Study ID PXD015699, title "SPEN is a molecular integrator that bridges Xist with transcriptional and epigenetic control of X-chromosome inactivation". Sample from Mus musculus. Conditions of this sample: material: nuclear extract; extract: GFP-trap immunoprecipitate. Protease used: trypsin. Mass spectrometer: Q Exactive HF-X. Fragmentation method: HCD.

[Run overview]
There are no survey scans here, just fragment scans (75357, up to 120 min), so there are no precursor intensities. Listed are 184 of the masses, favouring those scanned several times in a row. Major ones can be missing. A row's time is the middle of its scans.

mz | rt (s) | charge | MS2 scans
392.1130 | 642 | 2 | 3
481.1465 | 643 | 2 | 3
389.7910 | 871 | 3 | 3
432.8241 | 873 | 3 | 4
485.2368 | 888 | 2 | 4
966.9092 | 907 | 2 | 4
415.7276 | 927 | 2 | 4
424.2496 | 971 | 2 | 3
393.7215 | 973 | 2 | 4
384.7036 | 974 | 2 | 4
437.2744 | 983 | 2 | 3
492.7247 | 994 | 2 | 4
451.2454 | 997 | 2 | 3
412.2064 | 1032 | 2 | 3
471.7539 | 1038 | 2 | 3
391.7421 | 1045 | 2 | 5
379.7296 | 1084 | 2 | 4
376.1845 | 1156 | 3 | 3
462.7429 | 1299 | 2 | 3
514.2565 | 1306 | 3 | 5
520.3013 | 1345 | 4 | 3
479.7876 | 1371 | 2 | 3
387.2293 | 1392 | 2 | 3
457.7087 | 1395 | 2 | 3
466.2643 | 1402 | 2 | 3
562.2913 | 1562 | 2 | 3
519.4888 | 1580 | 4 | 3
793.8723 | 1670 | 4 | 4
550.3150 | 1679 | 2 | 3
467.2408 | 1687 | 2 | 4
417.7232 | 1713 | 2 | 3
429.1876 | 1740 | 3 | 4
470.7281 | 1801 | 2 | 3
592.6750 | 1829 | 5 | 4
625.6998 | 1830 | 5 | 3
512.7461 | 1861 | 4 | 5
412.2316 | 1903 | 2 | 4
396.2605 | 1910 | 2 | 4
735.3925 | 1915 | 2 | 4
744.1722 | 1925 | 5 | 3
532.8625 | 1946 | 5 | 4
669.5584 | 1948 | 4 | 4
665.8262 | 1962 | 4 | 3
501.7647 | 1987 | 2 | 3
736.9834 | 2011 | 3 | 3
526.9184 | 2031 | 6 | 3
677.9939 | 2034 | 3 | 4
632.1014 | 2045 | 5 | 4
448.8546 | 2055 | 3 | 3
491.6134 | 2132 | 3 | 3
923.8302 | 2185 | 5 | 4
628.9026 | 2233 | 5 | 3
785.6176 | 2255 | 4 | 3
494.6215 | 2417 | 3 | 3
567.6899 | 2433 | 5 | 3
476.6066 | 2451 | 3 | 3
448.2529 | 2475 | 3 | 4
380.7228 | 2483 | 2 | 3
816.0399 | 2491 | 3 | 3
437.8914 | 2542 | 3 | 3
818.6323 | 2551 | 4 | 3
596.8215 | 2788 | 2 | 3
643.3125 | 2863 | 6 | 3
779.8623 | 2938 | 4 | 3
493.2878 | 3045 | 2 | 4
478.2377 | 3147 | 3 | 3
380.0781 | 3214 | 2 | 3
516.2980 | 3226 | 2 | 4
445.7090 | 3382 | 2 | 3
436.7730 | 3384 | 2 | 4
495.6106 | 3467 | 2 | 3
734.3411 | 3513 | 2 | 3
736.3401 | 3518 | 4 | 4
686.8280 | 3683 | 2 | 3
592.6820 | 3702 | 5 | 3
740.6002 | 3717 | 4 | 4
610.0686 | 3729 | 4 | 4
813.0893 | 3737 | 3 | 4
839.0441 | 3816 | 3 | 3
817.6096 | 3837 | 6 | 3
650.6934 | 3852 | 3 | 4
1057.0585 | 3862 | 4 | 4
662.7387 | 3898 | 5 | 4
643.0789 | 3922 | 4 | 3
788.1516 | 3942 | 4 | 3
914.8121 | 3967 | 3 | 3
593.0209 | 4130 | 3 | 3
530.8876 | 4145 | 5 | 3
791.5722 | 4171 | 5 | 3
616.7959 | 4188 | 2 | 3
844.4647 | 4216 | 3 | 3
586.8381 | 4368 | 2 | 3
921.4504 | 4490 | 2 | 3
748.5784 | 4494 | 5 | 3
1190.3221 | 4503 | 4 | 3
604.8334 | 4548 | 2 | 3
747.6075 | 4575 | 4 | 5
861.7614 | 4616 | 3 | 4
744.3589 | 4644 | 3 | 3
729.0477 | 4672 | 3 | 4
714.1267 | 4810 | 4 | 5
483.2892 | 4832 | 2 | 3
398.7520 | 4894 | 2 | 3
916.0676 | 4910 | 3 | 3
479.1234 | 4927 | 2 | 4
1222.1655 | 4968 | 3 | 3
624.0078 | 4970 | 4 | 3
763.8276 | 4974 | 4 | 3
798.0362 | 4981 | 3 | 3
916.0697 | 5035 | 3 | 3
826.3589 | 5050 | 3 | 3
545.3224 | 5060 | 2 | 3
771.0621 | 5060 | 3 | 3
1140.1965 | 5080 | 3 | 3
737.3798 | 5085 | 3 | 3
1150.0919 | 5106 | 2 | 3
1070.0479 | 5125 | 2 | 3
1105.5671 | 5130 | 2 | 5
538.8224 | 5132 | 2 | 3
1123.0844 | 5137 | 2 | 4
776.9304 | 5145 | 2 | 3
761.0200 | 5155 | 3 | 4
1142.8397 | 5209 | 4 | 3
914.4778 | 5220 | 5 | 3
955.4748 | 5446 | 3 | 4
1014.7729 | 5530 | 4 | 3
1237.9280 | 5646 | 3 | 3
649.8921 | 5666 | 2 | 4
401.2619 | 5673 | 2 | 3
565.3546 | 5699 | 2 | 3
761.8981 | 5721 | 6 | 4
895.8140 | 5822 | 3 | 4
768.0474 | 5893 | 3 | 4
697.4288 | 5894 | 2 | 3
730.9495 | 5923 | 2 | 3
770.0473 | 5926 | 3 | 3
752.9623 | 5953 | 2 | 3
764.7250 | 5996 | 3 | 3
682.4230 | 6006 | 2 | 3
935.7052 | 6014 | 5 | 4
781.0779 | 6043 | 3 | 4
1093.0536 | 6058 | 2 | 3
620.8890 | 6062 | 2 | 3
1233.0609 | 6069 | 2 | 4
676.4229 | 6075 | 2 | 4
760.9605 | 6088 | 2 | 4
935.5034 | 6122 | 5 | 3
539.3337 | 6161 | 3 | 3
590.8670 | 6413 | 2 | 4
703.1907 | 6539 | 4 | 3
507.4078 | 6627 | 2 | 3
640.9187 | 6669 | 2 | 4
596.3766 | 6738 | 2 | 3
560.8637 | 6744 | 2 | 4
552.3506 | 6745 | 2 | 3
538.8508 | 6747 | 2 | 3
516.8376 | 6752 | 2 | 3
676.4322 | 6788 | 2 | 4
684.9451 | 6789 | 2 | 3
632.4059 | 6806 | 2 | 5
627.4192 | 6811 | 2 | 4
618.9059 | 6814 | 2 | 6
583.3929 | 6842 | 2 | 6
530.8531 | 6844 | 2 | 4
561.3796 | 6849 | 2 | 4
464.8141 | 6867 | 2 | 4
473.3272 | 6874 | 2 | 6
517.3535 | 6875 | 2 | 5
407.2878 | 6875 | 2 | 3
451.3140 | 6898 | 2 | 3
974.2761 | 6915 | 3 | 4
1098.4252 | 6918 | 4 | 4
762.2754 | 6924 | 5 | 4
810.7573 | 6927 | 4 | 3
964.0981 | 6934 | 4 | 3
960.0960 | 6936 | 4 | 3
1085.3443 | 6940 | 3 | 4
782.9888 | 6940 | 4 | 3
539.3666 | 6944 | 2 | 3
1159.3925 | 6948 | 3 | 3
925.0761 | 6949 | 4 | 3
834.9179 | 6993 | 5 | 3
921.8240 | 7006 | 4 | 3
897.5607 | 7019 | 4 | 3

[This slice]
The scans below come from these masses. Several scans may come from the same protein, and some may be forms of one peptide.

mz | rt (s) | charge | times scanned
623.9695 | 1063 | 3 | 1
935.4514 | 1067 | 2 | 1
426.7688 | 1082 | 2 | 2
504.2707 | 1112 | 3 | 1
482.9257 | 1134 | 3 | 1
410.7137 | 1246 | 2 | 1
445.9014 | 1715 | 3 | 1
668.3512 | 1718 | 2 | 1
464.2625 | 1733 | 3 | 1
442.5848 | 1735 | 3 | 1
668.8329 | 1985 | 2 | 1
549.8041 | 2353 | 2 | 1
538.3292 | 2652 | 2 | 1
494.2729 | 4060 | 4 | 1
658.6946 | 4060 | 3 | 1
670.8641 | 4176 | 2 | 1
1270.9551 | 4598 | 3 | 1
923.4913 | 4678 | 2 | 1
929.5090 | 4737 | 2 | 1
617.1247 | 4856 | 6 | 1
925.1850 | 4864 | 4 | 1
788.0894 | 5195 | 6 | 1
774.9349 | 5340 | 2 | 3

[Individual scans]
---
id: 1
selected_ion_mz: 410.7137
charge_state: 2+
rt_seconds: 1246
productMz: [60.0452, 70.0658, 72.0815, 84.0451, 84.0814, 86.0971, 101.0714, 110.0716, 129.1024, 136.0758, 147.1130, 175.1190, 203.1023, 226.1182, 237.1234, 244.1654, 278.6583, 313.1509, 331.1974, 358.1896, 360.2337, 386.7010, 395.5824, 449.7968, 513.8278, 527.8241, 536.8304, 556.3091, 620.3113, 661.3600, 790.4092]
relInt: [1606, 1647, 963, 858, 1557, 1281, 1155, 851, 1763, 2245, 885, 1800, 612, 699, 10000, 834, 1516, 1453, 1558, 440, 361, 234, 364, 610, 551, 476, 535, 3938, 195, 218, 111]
Putative IDs: {"TYPQSPK": "fairly confident"}
From: MAP7 domain-containing protein 2 (Map7d2, A2AG50)
Assignments:
237.12: a_2
556.31: y_5
136.08: imm(Y)
129.10: y_1-H2O
70.07: imm(P)
60.05: imm(S)
331.20: y_3
84.08: imm(K-NH3)
278.66: y_5²⁺
313.15: PQS internal
101.07: imm(Q)
147.11: y_1
84.05: imm(Q-NH3)
244.17: y_2
226.12: PQ internal

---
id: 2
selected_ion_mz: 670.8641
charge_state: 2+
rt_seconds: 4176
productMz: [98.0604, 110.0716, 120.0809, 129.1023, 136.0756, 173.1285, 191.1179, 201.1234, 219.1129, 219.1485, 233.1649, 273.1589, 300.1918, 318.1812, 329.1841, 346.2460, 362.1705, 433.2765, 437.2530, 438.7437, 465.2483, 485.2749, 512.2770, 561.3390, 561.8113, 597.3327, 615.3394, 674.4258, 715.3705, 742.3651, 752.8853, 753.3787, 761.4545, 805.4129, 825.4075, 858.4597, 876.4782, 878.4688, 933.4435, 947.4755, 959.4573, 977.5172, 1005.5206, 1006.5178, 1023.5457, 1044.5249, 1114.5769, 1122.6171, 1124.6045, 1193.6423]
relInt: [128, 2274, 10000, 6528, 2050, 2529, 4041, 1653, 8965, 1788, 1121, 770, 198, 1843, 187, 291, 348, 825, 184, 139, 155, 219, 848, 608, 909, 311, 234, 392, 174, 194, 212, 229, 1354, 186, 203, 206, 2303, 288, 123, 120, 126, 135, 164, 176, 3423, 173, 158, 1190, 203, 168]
Putative IDs: {"FAVFDSIQSAKK": "confident"}
From: Lupus La protein homolog (Ssb, P32067)
Assignments:
120.08: imm(F)
219.11: b_2
129.10: y_1-H2O
191.12: a_2
1023.55: y_9
173.13: SI-CO internal
876.48: y_8
318.18: b_3
201.12: SI internal
761.45: y_7
1122.62: y_10
561.81: y_10²⁺
512.28: y_9²⁺
433.28: y_4
561.34: y_5
674.43: y_6
362.17: VFD internal
597.33: y_11²⁺
346.25: y_3
858.46: y_8-H2O
329.18: SIQ internal
437.25: a_4
1006.52: y_9-NH3
1193.64: y_11
465.25: b_4
438.74: y_8²⁺

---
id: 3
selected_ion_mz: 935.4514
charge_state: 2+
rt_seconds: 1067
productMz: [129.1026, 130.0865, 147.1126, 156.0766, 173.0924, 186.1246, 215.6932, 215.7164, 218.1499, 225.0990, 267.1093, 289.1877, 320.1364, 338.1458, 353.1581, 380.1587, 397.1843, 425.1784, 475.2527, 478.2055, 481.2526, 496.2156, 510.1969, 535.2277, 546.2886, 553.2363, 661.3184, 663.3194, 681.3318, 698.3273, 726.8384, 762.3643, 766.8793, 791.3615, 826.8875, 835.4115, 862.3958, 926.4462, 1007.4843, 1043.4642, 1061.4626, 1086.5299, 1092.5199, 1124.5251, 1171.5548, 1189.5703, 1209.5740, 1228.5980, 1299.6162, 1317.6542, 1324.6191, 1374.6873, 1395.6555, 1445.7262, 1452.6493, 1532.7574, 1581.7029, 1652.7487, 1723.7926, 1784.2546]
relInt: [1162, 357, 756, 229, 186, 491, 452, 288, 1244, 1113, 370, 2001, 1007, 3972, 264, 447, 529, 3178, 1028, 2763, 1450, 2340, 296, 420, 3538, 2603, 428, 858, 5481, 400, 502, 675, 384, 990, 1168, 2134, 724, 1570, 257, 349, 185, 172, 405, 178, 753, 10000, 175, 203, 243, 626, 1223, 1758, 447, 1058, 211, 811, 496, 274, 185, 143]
Putative IDs: {"AEHSAGKPTAGTTDAGEAAK": "confident"}
From: MAP7 domain-containing protein 2 (Map7d2, A2AG50)
Assignments:
1189.57: y_13
681.33: b_7
338.15: b_3
546.29: y_6
425.18: b_4
478.21: b_5-H2O
553.24: b_6
496.22: b_5
835.41: y_18²⁺
289.19: y_3
1374.69: y_15
926.45: precursor-H2O²⁺
218.15: y_2
1324.62: b_14
826.89: b_18²⁺
129.10: y_1-H2O
225.10: HS internal
1445.73: y_16
475.25: y_5
320.14: b_3-H2O
791.36: b_17²⁺
663.32: b_7-H2O
1532.76: y_17
147.11: y_1
1171.55: y_13-H2O
862.40: b_19²⁺
762.36: y_8
1317.65: y_14
397.18: a_4
726.84: b_16²⁺
1581.70: b_17
186.12: GK internal
1395.66: b_15
661.32: y_7
535.23: b_6-H2O
1092.52: y_12
698.33: b_15²⁺
766.88: y_17²⁺
267.11: EH internal
130.09: y_1-NH3
1652.75: b_18
353.16: HSAG internal
1007.48: b_11
173.09: a_2
1723.79: b_19
1209.57: b_13

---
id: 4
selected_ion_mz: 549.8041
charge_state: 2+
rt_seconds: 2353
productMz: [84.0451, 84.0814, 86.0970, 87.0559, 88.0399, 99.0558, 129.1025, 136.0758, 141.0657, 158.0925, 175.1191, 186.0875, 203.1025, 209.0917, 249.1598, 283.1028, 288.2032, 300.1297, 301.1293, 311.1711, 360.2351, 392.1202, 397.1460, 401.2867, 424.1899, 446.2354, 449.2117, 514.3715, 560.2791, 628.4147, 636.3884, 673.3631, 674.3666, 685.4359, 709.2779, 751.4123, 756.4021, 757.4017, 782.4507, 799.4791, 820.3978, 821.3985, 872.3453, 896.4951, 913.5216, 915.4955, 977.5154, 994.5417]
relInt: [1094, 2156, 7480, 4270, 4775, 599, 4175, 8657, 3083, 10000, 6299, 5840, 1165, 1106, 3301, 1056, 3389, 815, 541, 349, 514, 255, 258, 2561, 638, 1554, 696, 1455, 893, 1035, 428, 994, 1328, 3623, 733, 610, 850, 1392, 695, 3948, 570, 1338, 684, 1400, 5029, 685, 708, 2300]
Putative IDs: {"NANNGNLLLR": "confident"}
From: Lupus La protein homolog (Ssb, P32067)
Assignments:
158.09: a_2
86.10: imm(L/I)
175.12: y_1
186.09: b_2
913.52: y_8
87.06: a_1
799.48: y_7
685.44: y_6
288.20: y_2
401.29: y_3
514.37: y_4
896.50: y_8-NH3
283.10: b_3-NH3
628.41: y_5
300.13: b_3
782.45: y_7-NH3
397.15: b_4-NH3

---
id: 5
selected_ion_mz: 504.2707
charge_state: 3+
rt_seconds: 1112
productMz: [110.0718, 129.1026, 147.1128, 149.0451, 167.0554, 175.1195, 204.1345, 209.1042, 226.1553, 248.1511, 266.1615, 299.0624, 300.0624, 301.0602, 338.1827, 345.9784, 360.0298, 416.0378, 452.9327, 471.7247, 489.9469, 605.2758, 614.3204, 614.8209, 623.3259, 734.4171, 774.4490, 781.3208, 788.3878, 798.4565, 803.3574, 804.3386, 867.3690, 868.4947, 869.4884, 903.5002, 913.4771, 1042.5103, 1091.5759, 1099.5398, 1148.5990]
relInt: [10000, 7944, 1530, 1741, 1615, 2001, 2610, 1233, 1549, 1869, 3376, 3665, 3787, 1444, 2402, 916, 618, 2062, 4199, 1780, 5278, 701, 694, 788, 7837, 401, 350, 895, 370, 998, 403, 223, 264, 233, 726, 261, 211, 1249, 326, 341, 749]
Putative IDs: {"HKPGSTETRALEGK": "confident"}
From: Lupus La protein homolog (Ssb, P32067)
Assignments:
110.07: imm(H)
129.10: y_1-H2O
623.33: y_12²⁺
266.16: b_2
204.13: y_2
248.15: b_2-H2O
147.11: y_1
614.82: y_12-H2O²⁺ isotope
1148.60: y_11
614.32: y_12-H2O²⁺
774.45: y_7
1091.58: y_10
903.50: y_8

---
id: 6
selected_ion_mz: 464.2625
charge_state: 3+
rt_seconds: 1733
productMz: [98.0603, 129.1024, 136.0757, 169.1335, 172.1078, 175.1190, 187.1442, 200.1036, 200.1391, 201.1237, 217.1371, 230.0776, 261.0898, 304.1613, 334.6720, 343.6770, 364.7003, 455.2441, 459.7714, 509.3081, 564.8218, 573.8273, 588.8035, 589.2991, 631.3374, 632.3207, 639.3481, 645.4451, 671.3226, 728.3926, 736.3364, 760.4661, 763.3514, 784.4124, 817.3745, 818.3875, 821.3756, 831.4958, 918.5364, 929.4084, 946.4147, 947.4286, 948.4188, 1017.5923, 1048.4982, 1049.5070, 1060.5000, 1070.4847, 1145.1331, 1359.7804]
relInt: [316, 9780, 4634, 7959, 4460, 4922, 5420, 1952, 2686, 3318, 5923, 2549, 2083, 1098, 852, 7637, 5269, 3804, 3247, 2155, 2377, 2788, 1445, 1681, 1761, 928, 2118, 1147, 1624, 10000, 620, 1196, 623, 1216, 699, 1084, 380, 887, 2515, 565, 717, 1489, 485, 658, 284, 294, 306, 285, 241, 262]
Putative IDs: {"LMEVSADKTKIR": "confident"}
From: Lupus La protein homolog (Ssb, P32067)
Assignments:
217.14: a_2
175.12: y_1
459.77: y_8²⁺
573.83: y_10²⁺
200.14: y_3-NH3²⁺
918.54: y_8
564.82: y_10-H2O²⁺
509.31: y_9²⁺
639.35: y_11²⁺
760.47: y_6
645.45: y_5

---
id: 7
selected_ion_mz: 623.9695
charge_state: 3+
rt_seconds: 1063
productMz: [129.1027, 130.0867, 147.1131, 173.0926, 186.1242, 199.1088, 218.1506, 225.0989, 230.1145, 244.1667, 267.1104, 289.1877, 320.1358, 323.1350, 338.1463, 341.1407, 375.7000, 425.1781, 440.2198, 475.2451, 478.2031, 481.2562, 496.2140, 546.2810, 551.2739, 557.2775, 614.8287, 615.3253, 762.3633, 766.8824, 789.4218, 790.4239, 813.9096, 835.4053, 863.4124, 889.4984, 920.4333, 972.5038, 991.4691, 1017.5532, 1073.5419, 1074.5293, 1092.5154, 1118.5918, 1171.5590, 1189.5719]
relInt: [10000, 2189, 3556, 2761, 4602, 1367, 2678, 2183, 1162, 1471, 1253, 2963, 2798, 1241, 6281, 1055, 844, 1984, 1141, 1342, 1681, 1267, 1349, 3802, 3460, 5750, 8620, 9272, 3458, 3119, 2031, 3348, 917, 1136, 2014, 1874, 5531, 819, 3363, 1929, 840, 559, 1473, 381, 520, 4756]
Same neutral mass as scan 3, at another charge and at about the same time. Recurring here: scan 3's y_1, y_2, y_3, y_8, y_12, y_13, y_17²⁺ and y_18²⁺.
Putative IDs: {"AEHSAGKPTAGTTDAGEAAK": "confident"}
From: MAP7 domain-containing protein 2 (Map7d2, A2AG50)
Assignments:
129.10: y_1-H2O
338.15: b_3
557.28: y_18³⁺
920.43: y_10
1189.57: y_13
186.12: GK internal
147.11: y_1
762.36: y_8
991.47: y_11
766.88: y_17²⁺
289.19: y_3
320.14: b_3-H2O
173.09: a_2
218.15: y_2
130.09: y_1-NH3
225.10: HS internal
863.41: y_9
425.18: b_4
478.20: b_5-H2O
1092.52: y_12
199.11: PT internal
496.21: b_5
267.11: EH internal
230.11: TAG internal
440.22: b_9²⁺
835.41: y_18²⁺
1171.56: y_13-H2O

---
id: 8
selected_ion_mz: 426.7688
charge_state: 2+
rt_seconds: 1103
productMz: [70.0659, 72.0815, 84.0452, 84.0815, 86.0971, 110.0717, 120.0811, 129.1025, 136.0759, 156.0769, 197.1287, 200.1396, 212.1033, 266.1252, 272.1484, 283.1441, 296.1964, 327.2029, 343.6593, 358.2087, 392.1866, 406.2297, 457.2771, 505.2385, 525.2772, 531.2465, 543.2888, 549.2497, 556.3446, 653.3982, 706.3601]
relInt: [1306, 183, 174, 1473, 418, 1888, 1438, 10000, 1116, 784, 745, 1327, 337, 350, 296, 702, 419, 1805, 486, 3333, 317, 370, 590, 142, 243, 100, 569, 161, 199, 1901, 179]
Putative IDs: {"AKPVVPNK": "confident"}
From: MAP7 domain-containing protein 2 (Map7d2, A2AG50)
Assignments:
129.10: y_1-H2O
358.21: y_3
653.40: y_6
327.20: y_6²⁺
84.08: imm(K-NH3)
200.14: b_2
70.07: imm(P)
457.28: y_4
296.20: PVV internal
556.34: y_5
72.08: imm(V)

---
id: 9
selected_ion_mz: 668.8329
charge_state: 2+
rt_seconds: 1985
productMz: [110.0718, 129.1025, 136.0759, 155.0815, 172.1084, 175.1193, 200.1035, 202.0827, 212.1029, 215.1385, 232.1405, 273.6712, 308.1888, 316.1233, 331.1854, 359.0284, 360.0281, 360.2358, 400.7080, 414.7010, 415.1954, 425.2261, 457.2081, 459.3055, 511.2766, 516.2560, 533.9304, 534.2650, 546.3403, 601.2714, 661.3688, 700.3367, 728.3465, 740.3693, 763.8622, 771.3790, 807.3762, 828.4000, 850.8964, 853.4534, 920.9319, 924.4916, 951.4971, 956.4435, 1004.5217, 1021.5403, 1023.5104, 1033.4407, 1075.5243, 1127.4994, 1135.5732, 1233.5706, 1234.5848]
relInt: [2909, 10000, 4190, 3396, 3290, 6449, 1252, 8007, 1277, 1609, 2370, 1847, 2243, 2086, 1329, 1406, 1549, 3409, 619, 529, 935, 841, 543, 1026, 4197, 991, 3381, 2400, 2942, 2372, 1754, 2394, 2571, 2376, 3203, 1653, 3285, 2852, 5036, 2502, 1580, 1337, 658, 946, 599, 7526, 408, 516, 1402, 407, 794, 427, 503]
Putative IDs: {"NSNLSQTSRSSR": "doubtful"}
From: Sodium channel protein type 1 subunit alpha (Scn1a, A2APX8), if the peptide is right
Assignments:
202.08: b_2
1021.54: y_9
175.12: y_1
511.28: y_9²⁺
316.12: b_3
1075.52: b_10
1135.57: y_10
1004.52: y_9-NH3

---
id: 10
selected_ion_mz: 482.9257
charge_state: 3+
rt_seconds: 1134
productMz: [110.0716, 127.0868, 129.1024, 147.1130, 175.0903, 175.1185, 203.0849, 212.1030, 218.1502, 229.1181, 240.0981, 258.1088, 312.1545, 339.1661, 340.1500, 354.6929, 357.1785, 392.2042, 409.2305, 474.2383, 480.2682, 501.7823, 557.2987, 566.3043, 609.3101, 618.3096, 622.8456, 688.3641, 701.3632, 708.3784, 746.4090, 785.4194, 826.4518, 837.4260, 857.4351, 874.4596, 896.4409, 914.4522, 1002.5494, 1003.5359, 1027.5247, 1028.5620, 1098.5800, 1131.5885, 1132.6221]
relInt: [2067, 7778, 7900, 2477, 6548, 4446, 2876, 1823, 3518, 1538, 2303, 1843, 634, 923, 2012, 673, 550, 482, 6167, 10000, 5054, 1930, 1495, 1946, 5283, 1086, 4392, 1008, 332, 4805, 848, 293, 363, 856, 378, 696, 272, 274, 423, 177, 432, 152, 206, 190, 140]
Putative IDs: {"AMIEKQKEAAEAK": "confident"}
From: MAP7 domain-containing protein 2 (Map7d2, A2AG50)
Assignments:
129.10: y_1-H2O
175.09: a_2
622.85: y_11²⁺
218.15: y_2
203.08: b_2
147.11: y_1
566.30: y_10²⁺
501.78: y_9²⁺
557.30: y_10-H2O²⁺
618.31: y_6
688.36: y_12²⁺
746.41: y_7
874.46: y_8
1002.55: y_9
857.44: y_8-NH3
701.36: b_6
1131.59: y_10
Probably mixed in: QEVEAPHR, 2+, precursor 483.24. Ions: y_1 175.12, b_2 258.11, b_3 357.18, y_3 409.23, y_4 480.27, y_5 609.31, y_6 708.38, y_7 837.43

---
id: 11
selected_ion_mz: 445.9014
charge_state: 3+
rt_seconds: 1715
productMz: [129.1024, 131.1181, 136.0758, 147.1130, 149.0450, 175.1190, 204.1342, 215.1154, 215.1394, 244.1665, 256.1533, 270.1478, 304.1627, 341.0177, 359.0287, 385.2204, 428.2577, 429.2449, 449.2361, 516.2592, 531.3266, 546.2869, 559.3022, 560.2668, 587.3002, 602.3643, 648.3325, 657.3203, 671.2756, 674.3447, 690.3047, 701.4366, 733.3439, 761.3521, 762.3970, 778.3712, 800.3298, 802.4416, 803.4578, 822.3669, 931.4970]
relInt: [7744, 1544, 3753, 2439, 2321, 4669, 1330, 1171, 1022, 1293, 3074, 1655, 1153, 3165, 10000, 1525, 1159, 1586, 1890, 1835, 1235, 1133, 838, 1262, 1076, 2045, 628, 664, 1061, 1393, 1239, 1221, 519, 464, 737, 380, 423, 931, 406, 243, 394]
Putative IDs: {"LQYEKQIEER": "confident"}
From: MAP7 domain-containing protein 2 (Map7d2, A2AG50)
Assignments:
175.12: y_1
136.08: imm(Y)
674.34: y_5
304.16: y_2
546.29: y_4
802.44: y_6
657.32: y_5-NH3
931.50: y_7

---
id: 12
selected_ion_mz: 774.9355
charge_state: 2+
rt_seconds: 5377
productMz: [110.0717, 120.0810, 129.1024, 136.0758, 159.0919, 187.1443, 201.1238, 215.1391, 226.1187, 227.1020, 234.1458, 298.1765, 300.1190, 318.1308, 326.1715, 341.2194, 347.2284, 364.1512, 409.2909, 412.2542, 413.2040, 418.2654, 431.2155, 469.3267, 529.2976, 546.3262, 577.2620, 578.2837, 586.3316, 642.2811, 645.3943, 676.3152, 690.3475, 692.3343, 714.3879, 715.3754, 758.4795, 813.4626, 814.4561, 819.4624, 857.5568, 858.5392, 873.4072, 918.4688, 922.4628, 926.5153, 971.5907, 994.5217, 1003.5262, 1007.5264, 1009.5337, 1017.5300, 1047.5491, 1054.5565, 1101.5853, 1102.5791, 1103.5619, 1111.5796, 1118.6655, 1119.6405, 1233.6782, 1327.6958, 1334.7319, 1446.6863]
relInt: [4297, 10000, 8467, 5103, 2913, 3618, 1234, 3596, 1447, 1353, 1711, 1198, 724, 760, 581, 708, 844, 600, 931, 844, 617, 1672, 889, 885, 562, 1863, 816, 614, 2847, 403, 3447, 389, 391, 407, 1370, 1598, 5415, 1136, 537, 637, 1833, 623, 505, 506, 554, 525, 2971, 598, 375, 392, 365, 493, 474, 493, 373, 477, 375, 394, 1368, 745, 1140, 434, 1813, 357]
Putative IDs: {"LTTDFNVIVQALSK": "confident"}
From: Lupus La protein homolog (Ssb, P32067)
Assignments:
120.08: imm(F)
129.10: y_1-H2O
758.48: y_7
187.14: a_2
215.14: b_2
645.39: y_6
971.59: y_9
546.33: y_5
857.56: y_8
1334.73: y_12
234.15: y_2
418.27: y_4
1118.67: y_10
201.12: LS internal
298.18: b_3-H2O
1233.68: y_11
431.22: b_4
347.23: y_3
412.25: IVQA internal
318.13: TTD internal
300.12: TTD-H2O internal
341.22: IVQ internal
413.20: b_4-H2O
578.28: b_5
364.15: TDF internal
529.30: y_5-NH3
692.33: b_6

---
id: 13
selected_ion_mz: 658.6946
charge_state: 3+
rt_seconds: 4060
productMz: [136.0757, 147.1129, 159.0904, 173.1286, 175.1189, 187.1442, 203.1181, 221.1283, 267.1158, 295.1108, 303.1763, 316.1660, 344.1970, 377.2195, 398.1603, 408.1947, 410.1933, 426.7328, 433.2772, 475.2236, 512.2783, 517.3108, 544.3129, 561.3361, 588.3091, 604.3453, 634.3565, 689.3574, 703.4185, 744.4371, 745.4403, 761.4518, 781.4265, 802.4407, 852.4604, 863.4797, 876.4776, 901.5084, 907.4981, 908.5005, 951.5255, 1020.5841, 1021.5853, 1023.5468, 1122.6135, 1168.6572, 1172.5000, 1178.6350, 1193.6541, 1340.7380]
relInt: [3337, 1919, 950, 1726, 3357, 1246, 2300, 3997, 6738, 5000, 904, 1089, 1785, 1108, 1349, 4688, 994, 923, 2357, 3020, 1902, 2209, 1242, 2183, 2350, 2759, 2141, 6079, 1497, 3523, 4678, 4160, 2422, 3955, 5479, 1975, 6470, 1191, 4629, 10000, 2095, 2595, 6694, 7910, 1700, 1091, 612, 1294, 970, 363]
Relative to scan 2, the neutral mass is about 633.35 Da heavier. Recurring here: scan 2's y_4, y_5, y_7, y_8, y_9, y_9²⁺, y_10 and y_11. Shifted by that mass: that scan's b_2 to 852.46 (b_8 here), b_3 to 951.53 (b_9 here).
Putative IDs: {"TFKGSIFAVFDSIQSAKK": "confident"}
From: Lupus La protein homolog (Ssb, P32067)
Assignments:
1023.55: y_9
876.48: y_8
852.46: b_8
761.45: y_7
221.13: a_2
781.43: b_7
433.28: y_4
561.34: y_5
634.36: b_6
951.53: b_9
863.48: y_16²⁺
147.11: y_1
512.28: y_9²⁺
1122.61: y_10
544.31: y_5-NH3
377.22: b_3
1193.65: y_11
426.73: b_8²⁺
Probably mixed in: M[Oxidation]FLYNLTLQR, 2+, precursor 657.85. Ions: y_1 175.12, b_2 295.11, y_2 303.18, b_3 408.19, y_4 517.31, y_6 744.44, y_7 907.50, y_8 1020.58

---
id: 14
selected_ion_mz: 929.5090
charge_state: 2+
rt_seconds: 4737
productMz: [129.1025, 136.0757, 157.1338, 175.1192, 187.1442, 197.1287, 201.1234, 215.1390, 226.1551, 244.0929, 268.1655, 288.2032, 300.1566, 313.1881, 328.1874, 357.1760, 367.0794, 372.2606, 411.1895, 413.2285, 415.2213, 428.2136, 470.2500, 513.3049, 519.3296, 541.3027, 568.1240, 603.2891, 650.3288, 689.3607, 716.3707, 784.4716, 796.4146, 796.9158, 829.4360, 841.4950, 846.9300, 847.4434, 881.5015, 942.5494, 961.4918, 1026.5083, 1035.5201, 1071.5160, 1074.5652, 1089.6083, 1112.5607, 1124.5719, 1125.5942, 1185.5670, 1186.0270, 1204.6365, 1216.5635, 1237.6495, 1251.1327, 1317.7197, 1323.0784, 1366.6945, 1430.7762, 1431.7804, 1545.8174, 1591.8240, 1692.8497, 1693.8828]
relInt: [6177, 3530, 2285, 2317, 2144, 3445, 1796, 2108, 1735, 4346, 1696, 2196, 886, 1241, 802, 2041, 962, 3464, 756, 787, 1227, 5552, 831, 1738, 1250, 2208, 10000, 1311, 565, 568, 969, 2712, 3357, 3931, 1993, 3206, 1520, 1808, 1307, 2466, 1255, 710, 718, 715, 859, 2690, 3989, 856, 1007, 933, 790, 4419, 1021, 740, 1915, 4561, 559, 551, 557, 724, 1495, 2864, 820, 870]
Putative IDs: {"ALQDILDFTGPPAFPKK": "confident"}
From: MAP7 domain-containing protein 2 (Map7d2, A2AG50)
Assignments:
129.10: y_1-H2O
428.21: b_4
1317.72: y_12
1204.64: y_11
372.26: y_3
841.50: y_8
784.47: y_7
1089.61: y_10
942.55: y_9
157.13: a_2
541.30: b_5
357.18: LQD internal
847.44: b_16-H2O²⁺
513.30: a_5
1545.82: y_14
519.33: y_4
313.19: b_3
1693.88: b_16-H2O
411.19: b_4-NH3

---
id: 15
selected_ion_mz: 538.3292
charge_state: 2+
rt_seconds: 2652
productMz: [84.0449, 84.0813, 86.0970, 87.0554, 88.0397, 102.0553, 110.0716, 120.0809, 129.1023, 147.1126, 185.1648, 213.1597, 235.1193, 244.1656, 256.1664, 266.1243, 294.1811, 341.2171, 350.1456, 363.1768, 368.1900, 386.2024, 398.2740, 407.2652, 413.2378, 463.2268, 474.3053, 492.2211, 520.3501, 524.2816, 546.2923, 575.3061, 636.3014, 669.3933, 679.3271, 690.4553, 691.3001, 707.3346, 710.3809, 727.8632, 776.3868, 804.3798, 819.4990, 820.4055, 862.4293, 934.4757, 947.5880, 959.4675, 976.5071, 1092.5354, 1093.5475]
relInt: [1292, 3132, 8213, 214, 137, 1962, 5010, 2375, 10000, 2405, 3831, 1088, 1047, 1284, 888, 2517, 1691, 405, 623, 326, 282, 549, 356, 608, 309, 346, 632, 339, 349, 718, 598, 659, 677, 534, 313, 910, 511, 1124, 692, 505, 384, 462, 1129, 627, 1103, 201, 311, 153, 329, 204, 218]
Putative IDs: {"GAKEGIILFK": "confident"}
From: Lupus La protein homolog (Ssb, P32067)
Assignments:
129.10: y_1-H2O
86.10: imm(L/I)
84.08: imm(K-NH3)
147.11: y_1
120.08: imm(F)
102.06: imm(E)
294.18: y_2
84.04: imm(E-H2O)
819.50: y_7
690.46: y_6
407.27: y_3
386.20: b_4
669.39: b_7
520.35: y_4
947.59: y_8
413.24: EGII internal
368.19: b_4-H2O
Probably mixed in: VGVLAASMEAK, 2+, precursor 538.29. Ions: b_3 256.17, y_6 636.30, y_7 707.33, y_10 976.51

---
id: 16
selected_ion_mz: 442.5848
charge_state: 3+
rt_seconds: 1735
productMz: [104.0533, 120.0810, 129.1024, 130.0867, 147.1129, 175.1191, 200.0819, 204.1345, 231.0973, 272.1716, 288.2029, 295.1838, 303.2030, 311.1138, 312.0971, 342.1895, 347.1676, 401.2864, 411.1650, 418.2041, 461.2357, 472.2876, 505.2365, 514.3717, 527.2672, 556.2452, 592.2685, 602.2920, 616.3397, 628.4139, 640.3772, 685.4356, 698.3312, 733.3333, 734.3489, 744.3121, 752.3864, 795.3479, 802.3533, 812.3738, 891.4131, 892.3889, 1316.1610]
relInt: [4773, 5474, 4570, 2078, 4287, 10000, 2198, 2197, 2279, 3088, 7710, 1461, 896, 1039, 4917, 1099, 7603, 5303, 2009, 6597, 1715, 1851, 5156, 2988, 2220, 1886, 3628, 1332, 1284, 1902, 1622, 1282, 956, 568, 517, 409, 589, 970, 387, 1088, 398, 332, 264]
Compared with scan 4, the neutral mass is about 227.14 Da heavier. Recurring here: that scan's y_1, y_2, y_3, y_4, y_5 and y_6. Shifted by that mass: scan 4's b_3 to 527.27 (b_5 here).
Putative IDs: {"ARNANNGNLLLR": "confident"}
From: Lupus La protein homolog (Ssb, P32067)
Assignments:
175.12: y_1
288.20: y_2
401.29: y_3
514.37: y_4
527.27: b_5
628.41: y_5
685.44: y_6
342.19: b_3
812.37: b_8
795.35: b_8-NH3
698.33: b_7

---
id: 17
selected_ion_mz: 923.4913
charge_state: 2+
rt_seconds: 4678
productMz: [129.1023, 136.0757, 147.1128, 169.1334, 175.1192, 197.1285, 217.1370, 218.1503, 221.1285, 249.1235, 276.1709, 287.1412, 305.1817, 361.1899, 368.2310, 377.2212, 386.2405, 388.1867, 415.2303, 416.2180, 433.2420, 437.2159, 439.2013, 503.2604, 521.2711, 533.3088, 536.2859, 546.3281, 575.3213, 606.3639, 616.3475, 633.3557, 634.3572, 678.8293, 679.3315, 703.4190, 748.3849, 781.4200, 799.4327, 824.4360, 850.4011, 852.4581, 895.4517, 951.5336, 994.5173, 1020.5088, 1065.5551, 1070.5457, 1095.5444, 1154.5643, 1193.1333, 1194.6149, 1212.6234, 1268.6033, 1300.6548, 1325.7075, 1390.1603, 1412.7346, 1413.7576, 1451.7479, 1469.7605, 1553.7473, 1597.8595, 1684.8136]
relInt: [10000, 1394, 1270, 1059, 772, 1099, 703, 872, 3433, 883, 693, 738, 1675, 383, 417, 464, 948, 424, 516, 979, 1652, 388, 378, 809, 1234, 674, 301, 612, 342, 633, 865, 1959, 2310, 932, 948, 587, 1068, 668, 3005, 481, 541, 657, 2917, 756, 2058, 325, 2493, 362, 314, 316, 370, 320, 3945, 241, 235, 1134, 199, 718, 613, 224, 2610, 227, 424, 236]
Against scan 13, the neutral mass is about 128.09 Da lighter. The peaks in common include scan 13's b_3, b_6, b_7, b_8, b_9 and y_1. Moved by the same mass: scan 13's y_4 to 305.18 (y_3 here), y_5 to 433.24 (y_4 here), y_7 to 633.36 (y_6 here), y_8 to 748.38 (y_7 here), y_9 to 895.45 (y_8 here).
Putative IDs: {"TFKGSIFAVFDSIQSAK": "confident"}
From: Lupus La protein homolog (Ssb, P32067)
Assignments:
129.10: y_1-H2O
1212.62: y_11
221.13: a_2
799.43: y_15²⁺
895.45: y_8
1469.76: y_14
1065.56: y_10
634.36: b_6
994.52: y_9
633.36: y_6
305.18: y_3
433.24: y_4
147.11: y_1
521.27: b_5
1325.71: y_12
748.38: y_7
416.22: y_4-NH3
386.24: KGSI internal
249.12: b_2
218.15: y_2
616.35: b_6-H2O
503.26: b_5-H2O
951.53: b_9
1412.73: y_13
276.17: FK internal
781.42: b_7
852.46: b_8
606.36: a_6
1413.76: b_13
546.33: y_5
415.23: y_4-H2O
377.22: b_3
1597.86: y_15
1194.61: y_11-H2O
1300.65: b_12
1451.75: y_14-H2O

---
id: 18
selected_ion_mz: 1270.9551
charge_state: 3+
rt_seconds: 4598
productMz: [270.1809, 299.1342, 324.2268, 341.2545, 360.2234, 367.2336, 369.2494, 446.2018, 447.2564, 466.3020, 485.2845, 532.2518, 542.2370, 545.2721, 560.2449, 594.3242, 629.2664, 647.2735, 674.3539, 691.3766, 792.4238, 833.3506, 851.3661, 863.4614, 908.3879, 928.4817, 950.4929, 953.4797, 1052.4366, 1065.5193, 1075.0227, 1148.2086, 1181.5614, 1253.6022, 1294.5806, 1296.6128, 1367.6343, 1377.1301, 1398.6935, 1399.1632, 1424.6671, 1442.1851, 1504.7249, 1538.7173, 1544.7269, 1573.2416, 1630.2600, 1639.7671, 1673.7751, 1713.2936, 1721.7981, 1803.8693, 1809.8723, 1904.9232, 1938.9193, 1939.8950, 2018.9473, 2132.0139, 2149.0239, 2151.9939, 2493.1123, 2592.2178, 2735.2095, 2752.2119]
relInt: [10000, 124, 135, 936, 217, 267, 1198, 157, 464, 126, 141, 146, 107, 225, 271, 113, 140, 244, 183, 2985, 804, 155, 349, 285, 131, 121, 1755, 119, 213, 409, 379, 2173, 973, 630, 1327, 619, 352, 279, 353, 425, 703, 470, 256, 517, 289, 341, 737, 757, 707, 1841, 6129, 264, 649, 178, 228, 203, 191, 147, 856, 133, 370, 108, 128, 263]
Putative IDs: not identified

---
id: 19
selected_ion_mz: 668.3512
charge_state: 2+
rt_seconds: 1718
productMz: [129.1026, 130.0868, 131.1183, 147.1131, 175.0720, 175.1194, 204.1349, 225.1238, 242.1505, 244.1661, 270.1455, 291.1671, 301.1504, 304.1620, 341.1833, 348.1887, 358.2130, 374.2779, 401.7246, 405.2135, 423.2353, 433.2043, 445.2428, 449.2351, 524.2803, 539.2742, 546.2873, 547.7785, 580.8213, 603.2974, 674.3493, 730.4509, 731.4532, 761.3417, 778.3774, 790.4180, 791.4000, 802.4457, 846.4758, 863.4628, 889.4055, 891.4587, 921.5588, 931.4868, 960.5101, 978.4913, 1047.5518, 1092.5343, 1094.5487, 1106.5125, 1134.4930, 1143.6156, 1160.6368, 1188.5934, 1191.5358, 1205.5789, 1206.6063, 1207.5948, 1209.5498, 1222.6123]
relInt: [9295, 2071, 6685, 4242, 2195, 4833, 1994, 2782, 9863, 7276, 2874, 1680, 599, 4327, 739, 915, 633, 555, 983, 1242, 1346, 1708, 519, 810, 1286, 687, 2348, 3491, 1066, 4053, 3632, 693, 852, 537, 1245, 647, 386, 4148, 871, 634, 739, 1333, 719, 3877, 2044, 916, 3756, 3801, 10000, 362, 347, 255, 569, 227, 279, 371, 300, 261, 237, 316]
The same neutral mass as scan 11, at another charge and at about the same time. Shared peaks include scan 11's y_1, y_2, y_4, y_5, y_6 and y_7.
Putative IDs: {"LQYEKQIEER": "confident"}
From: MAP7 domain-containing protein 2 (Map7d2, A2AG50)
Assignments:
1094.55: y_8
242.15: b_2
175.12: y_1
304.16: y_2
802.45: y_6
603.30: y_9-NH3²⁺
931.49: y_7
674.35: y_5
547.78: y_8²⁺
225.12: b_2-NH3
546.29: y_4
433.20: y_3
405.21: b_3
401.72: y_6²⁺
790.42: b_6
1205.58: y_9-NH3
1222.61: y_9

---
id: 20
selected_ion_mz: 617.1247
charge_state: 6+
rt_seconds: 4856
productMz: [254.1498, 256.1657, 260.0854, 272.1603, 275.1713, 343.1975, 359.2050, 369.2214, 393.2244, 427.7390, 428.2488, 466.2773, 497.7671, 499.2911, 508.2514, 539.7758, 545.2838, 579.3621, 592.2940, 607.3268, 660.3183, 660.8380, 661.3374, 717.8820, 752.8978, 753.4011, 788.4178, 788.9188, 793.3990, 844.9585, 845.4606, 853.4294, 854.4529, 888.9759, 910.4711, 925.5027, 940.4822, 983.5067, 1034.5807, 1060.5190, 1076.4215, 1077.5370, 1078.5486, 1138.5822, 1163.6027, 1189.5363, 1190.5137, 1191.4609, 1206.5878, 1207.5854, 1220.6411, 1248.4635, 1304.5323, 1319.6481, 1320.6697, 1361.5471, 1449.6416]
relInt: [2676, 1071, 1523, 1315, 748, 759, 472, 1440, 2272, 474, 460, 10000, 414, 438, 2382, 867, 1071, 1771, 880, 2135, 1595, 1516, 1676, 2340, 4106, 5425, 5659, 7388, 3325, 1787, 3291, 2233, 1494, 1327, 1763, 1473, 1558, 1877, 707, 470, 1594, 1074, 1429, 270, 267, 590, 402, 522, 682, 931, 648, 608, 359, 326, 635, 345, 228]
Putative IDs: {"FSGDLDDQTCREDLHFLFSNHGEIKWVDFAR": "fairly confident"}
From: Lupus La protein homolog (Ssb, P32067)
Assignments:
793.40: y_6
508.25: y_4
393.22: y_3
853.43: y_14²⁺
607.33: y_5
983.51: y_16²⁺
1034.58: y_8
1220.64: y_10
1163.60: y_9
Probably mixed in: SVLQAAAAAAASMQLPPPR, 3+, precursor 617.34. Ions: y_3 369.22, b_4 428.25, y_4 466.28, b_5 499.29, y_5 579.36

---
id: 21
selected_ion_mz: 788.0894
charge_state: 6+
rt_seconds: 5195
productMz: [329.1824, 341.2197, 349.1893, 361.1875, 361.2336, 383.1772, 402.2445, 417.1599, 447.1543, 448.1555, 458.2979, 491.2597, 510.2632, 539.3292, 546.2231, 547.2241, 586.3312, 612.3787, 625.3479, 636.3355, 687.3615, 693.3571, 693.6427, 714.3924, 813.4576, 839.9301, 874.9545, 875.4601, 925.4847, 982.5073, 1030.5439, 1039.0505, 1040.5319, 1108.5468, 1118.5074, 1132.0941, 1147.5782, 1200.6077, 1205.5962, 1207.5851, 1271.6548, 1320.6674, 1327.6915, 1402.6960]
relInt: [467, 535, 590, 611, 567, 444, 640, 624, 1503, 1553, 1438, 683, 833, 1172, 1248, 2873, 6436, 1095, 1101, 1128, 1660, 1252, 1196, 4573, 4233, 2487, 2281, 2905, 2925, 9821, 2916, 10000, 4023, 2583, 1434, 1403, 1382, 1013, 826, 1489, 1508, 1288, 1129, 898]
Putative IDs: unidentified

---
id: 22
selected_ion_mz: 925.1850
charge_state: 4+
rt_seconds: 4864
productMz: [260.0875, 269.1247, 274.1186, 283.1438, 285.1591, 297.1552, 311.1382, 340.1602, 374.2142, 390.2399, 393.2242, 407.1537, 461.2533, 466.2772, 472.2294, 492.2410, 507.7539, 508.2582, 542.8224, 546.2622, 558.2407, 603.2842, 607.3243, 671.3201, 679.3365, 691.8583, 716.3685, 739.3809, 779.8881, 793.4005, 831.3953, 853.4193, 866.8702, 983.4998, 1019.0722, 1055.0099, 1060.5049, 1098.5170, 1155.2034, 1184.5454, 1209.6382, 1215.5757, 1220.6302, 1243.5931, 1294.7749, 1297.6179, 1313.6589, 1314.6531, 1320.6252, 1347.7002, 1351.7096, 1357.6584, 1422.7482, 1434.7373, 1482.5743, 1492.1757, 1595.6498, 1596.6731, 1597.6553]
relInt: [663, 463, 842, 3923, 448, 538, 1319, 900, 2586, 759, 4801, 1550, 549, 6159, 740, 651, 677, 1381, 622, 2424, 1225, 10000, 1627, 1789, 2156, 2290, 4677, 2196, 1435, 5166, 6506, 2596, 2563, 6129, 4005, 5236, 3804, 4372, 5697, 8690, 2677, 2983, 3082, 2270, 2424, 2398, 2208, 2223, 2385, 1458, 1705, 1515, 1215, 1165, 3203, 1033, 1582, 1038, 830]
Same neutral mass as scan 20, in a different charge state and at about the same time. The peaks in common include scan 20's y_3, y_4, y_5, y_6, y_10, y_14²⁺ and y_16²⁺.
Putative IDs: {"FSGDLDDQTCREDLHFLFSNHGEIKWVDFAR": "fairly confident"}
From: Lupus La protein homolog (Ssb, P32067)
Assignments:
983.50: y_16²⁺
1155.20: y_29³⁺
793.40: y_6
393.22: y_3
1482.57: b_13
1220.63: y_10
853.42: y_14²⁺
866.87: b_15²⁺
739.38: y_18³⁺
607.32: y_5
1595.65: b_14
407.15: b_4
779.89: y_13²⁺
508.26: y_4
274.12: b_3-H2O
260.09: SGD internal
461.25: y_7²⁺

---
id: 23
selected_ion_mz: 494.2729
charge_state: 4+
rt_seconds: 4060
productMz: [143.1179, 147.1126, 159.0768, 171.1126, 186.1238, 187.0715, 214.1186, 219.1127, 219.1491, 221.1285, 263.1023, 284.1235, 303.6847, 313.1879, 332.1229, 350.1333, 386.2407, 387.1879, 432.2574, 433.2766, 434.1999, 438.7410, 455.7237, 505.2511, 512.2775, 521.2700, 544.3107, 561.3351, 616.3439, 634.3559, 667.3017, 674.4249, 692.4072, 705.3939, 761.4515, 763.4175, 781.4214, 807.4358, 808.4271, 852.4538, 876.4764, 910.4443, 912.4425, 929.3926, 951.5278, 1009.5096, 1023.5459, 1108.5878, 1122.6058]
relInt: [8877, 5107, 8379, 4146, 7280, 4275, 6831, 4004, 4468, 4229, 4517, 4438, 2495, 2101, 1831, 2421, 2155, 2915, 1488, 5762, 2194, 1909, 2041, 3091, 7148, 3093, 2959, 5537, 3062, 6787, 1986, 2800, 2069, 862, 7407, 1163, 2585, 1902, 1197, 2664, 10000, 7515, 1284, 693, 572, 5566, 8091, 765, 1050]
Same neutral mass as scan 13, in a different charge state and at about the same time. Recurring here: scan 13's y_1, y_4, y_5, y_7, y_8, y_9, y_9²⁺ and y_10.
Putative IDs: {"TFKGSIFAVFDSIQSAKK": "confident"}
From: Lupus La protein homolog (Ssb, P32067)
Assignments:
876.48: y_8
143.12: AV-CO internal
159.08: SA internal
1023.55: y_9
761.45: y_7
186.12: KG internal
512.28: y_9²⁺
634.36: b_6
433.28: y_4
561.34: y_5
147.11: y_1
263.10: FD internal
221.13: a_2
171.11: AV internal
219.11: FA internal
521.27: b_5
616.34: b_6-H2O
544.31: y_5-NH3
674.42: y_6
852.45: b_8
781.42: b_7
350.13: FDS internal
386.24: KGSI internal
438.74: y_8²⁺
332.12: FDS-H2O internal
763.42: b_7-H2O
1122.61: y_10
951.53: b_9

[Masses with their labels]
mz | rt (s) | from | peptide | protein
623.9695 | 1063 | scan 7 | AEHSAGKPTAGTTDAGEAAK | Map7d2
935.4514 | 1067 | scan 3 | AEHSAGKPTAGTTDAGEAAK | Map7d2
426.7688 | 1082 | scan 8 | AKPVVPNK | Map7d2
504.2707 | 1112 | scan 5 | HKPGSTETRALEGK | Ssb
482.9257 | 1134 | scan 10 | AMIEKQKEAAEAK | Map7d2
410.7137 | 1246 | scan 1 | TYPQSPK | Map7d2
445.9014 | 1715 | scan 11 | LQYEKQIEER | Map7d2
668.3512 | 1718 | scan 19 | LQYEKQIEER | Map7d2
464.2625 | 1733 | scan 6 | LMEVSADKTKIR | Ssb
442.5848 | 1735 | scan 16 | ARNANNGNLLLR | Ssb
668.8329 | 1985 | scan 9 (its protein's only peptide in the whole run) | NSNLSQTSRSSR (only a guess) | Scn1a, if the peptide is right (rests on one peptide)
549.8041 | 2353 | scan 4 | NANNGNLLLR | Ssb
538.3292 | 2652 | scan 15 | GAKEGIILFK | Ssb
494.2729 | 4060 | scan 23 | TFKGSIFAVFDSIQSAKK | Ssb
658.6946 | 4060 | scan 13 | TFKGSIFAVFDSIQSAKK | Ssb
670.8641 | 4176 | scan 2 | FAVFDSIQSAKK | Ssb
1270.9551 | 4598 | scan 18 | no label | -
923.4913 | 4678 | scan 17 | TFKGSIFAVFDSIQSAK | Ssb
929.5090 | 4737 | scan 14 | ALQDILDFTGPPAFPKK | Map7d2
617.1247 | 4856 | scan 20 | FSGDLDDQTCREDLHFLFSNHGEIKWVDFAR | Ssb
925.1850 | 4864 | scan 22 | FSGDLDDQTCREDLHFLFSNHGEIKWVDFAR | Ssb
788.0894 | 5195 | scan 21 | no label | -
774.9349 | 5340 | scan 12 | LTTDFNVIVQALSK | Ssb

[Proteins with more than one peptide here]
- Scans 1, 3, 7, 8, 10, 11, 14 and 19: 6 peptides of MAP7 domain-containing protein 2 (Map7d2, A2AG50). These scans cover residues 107-116, 342-348, 432-451, 548-560, 628-635 and 734-750 of its 781 residues.
- Scans 2, 4, 5, 6, 12, 13, 15, 16, 17, 20, 22 and 23: 10 peptides of Lupus La protein homolog (Ssb, P32067). These scans cover residues 61-74, 79-90, 149-166, 215-228, 235-275 and 285-296 of its 415 residues.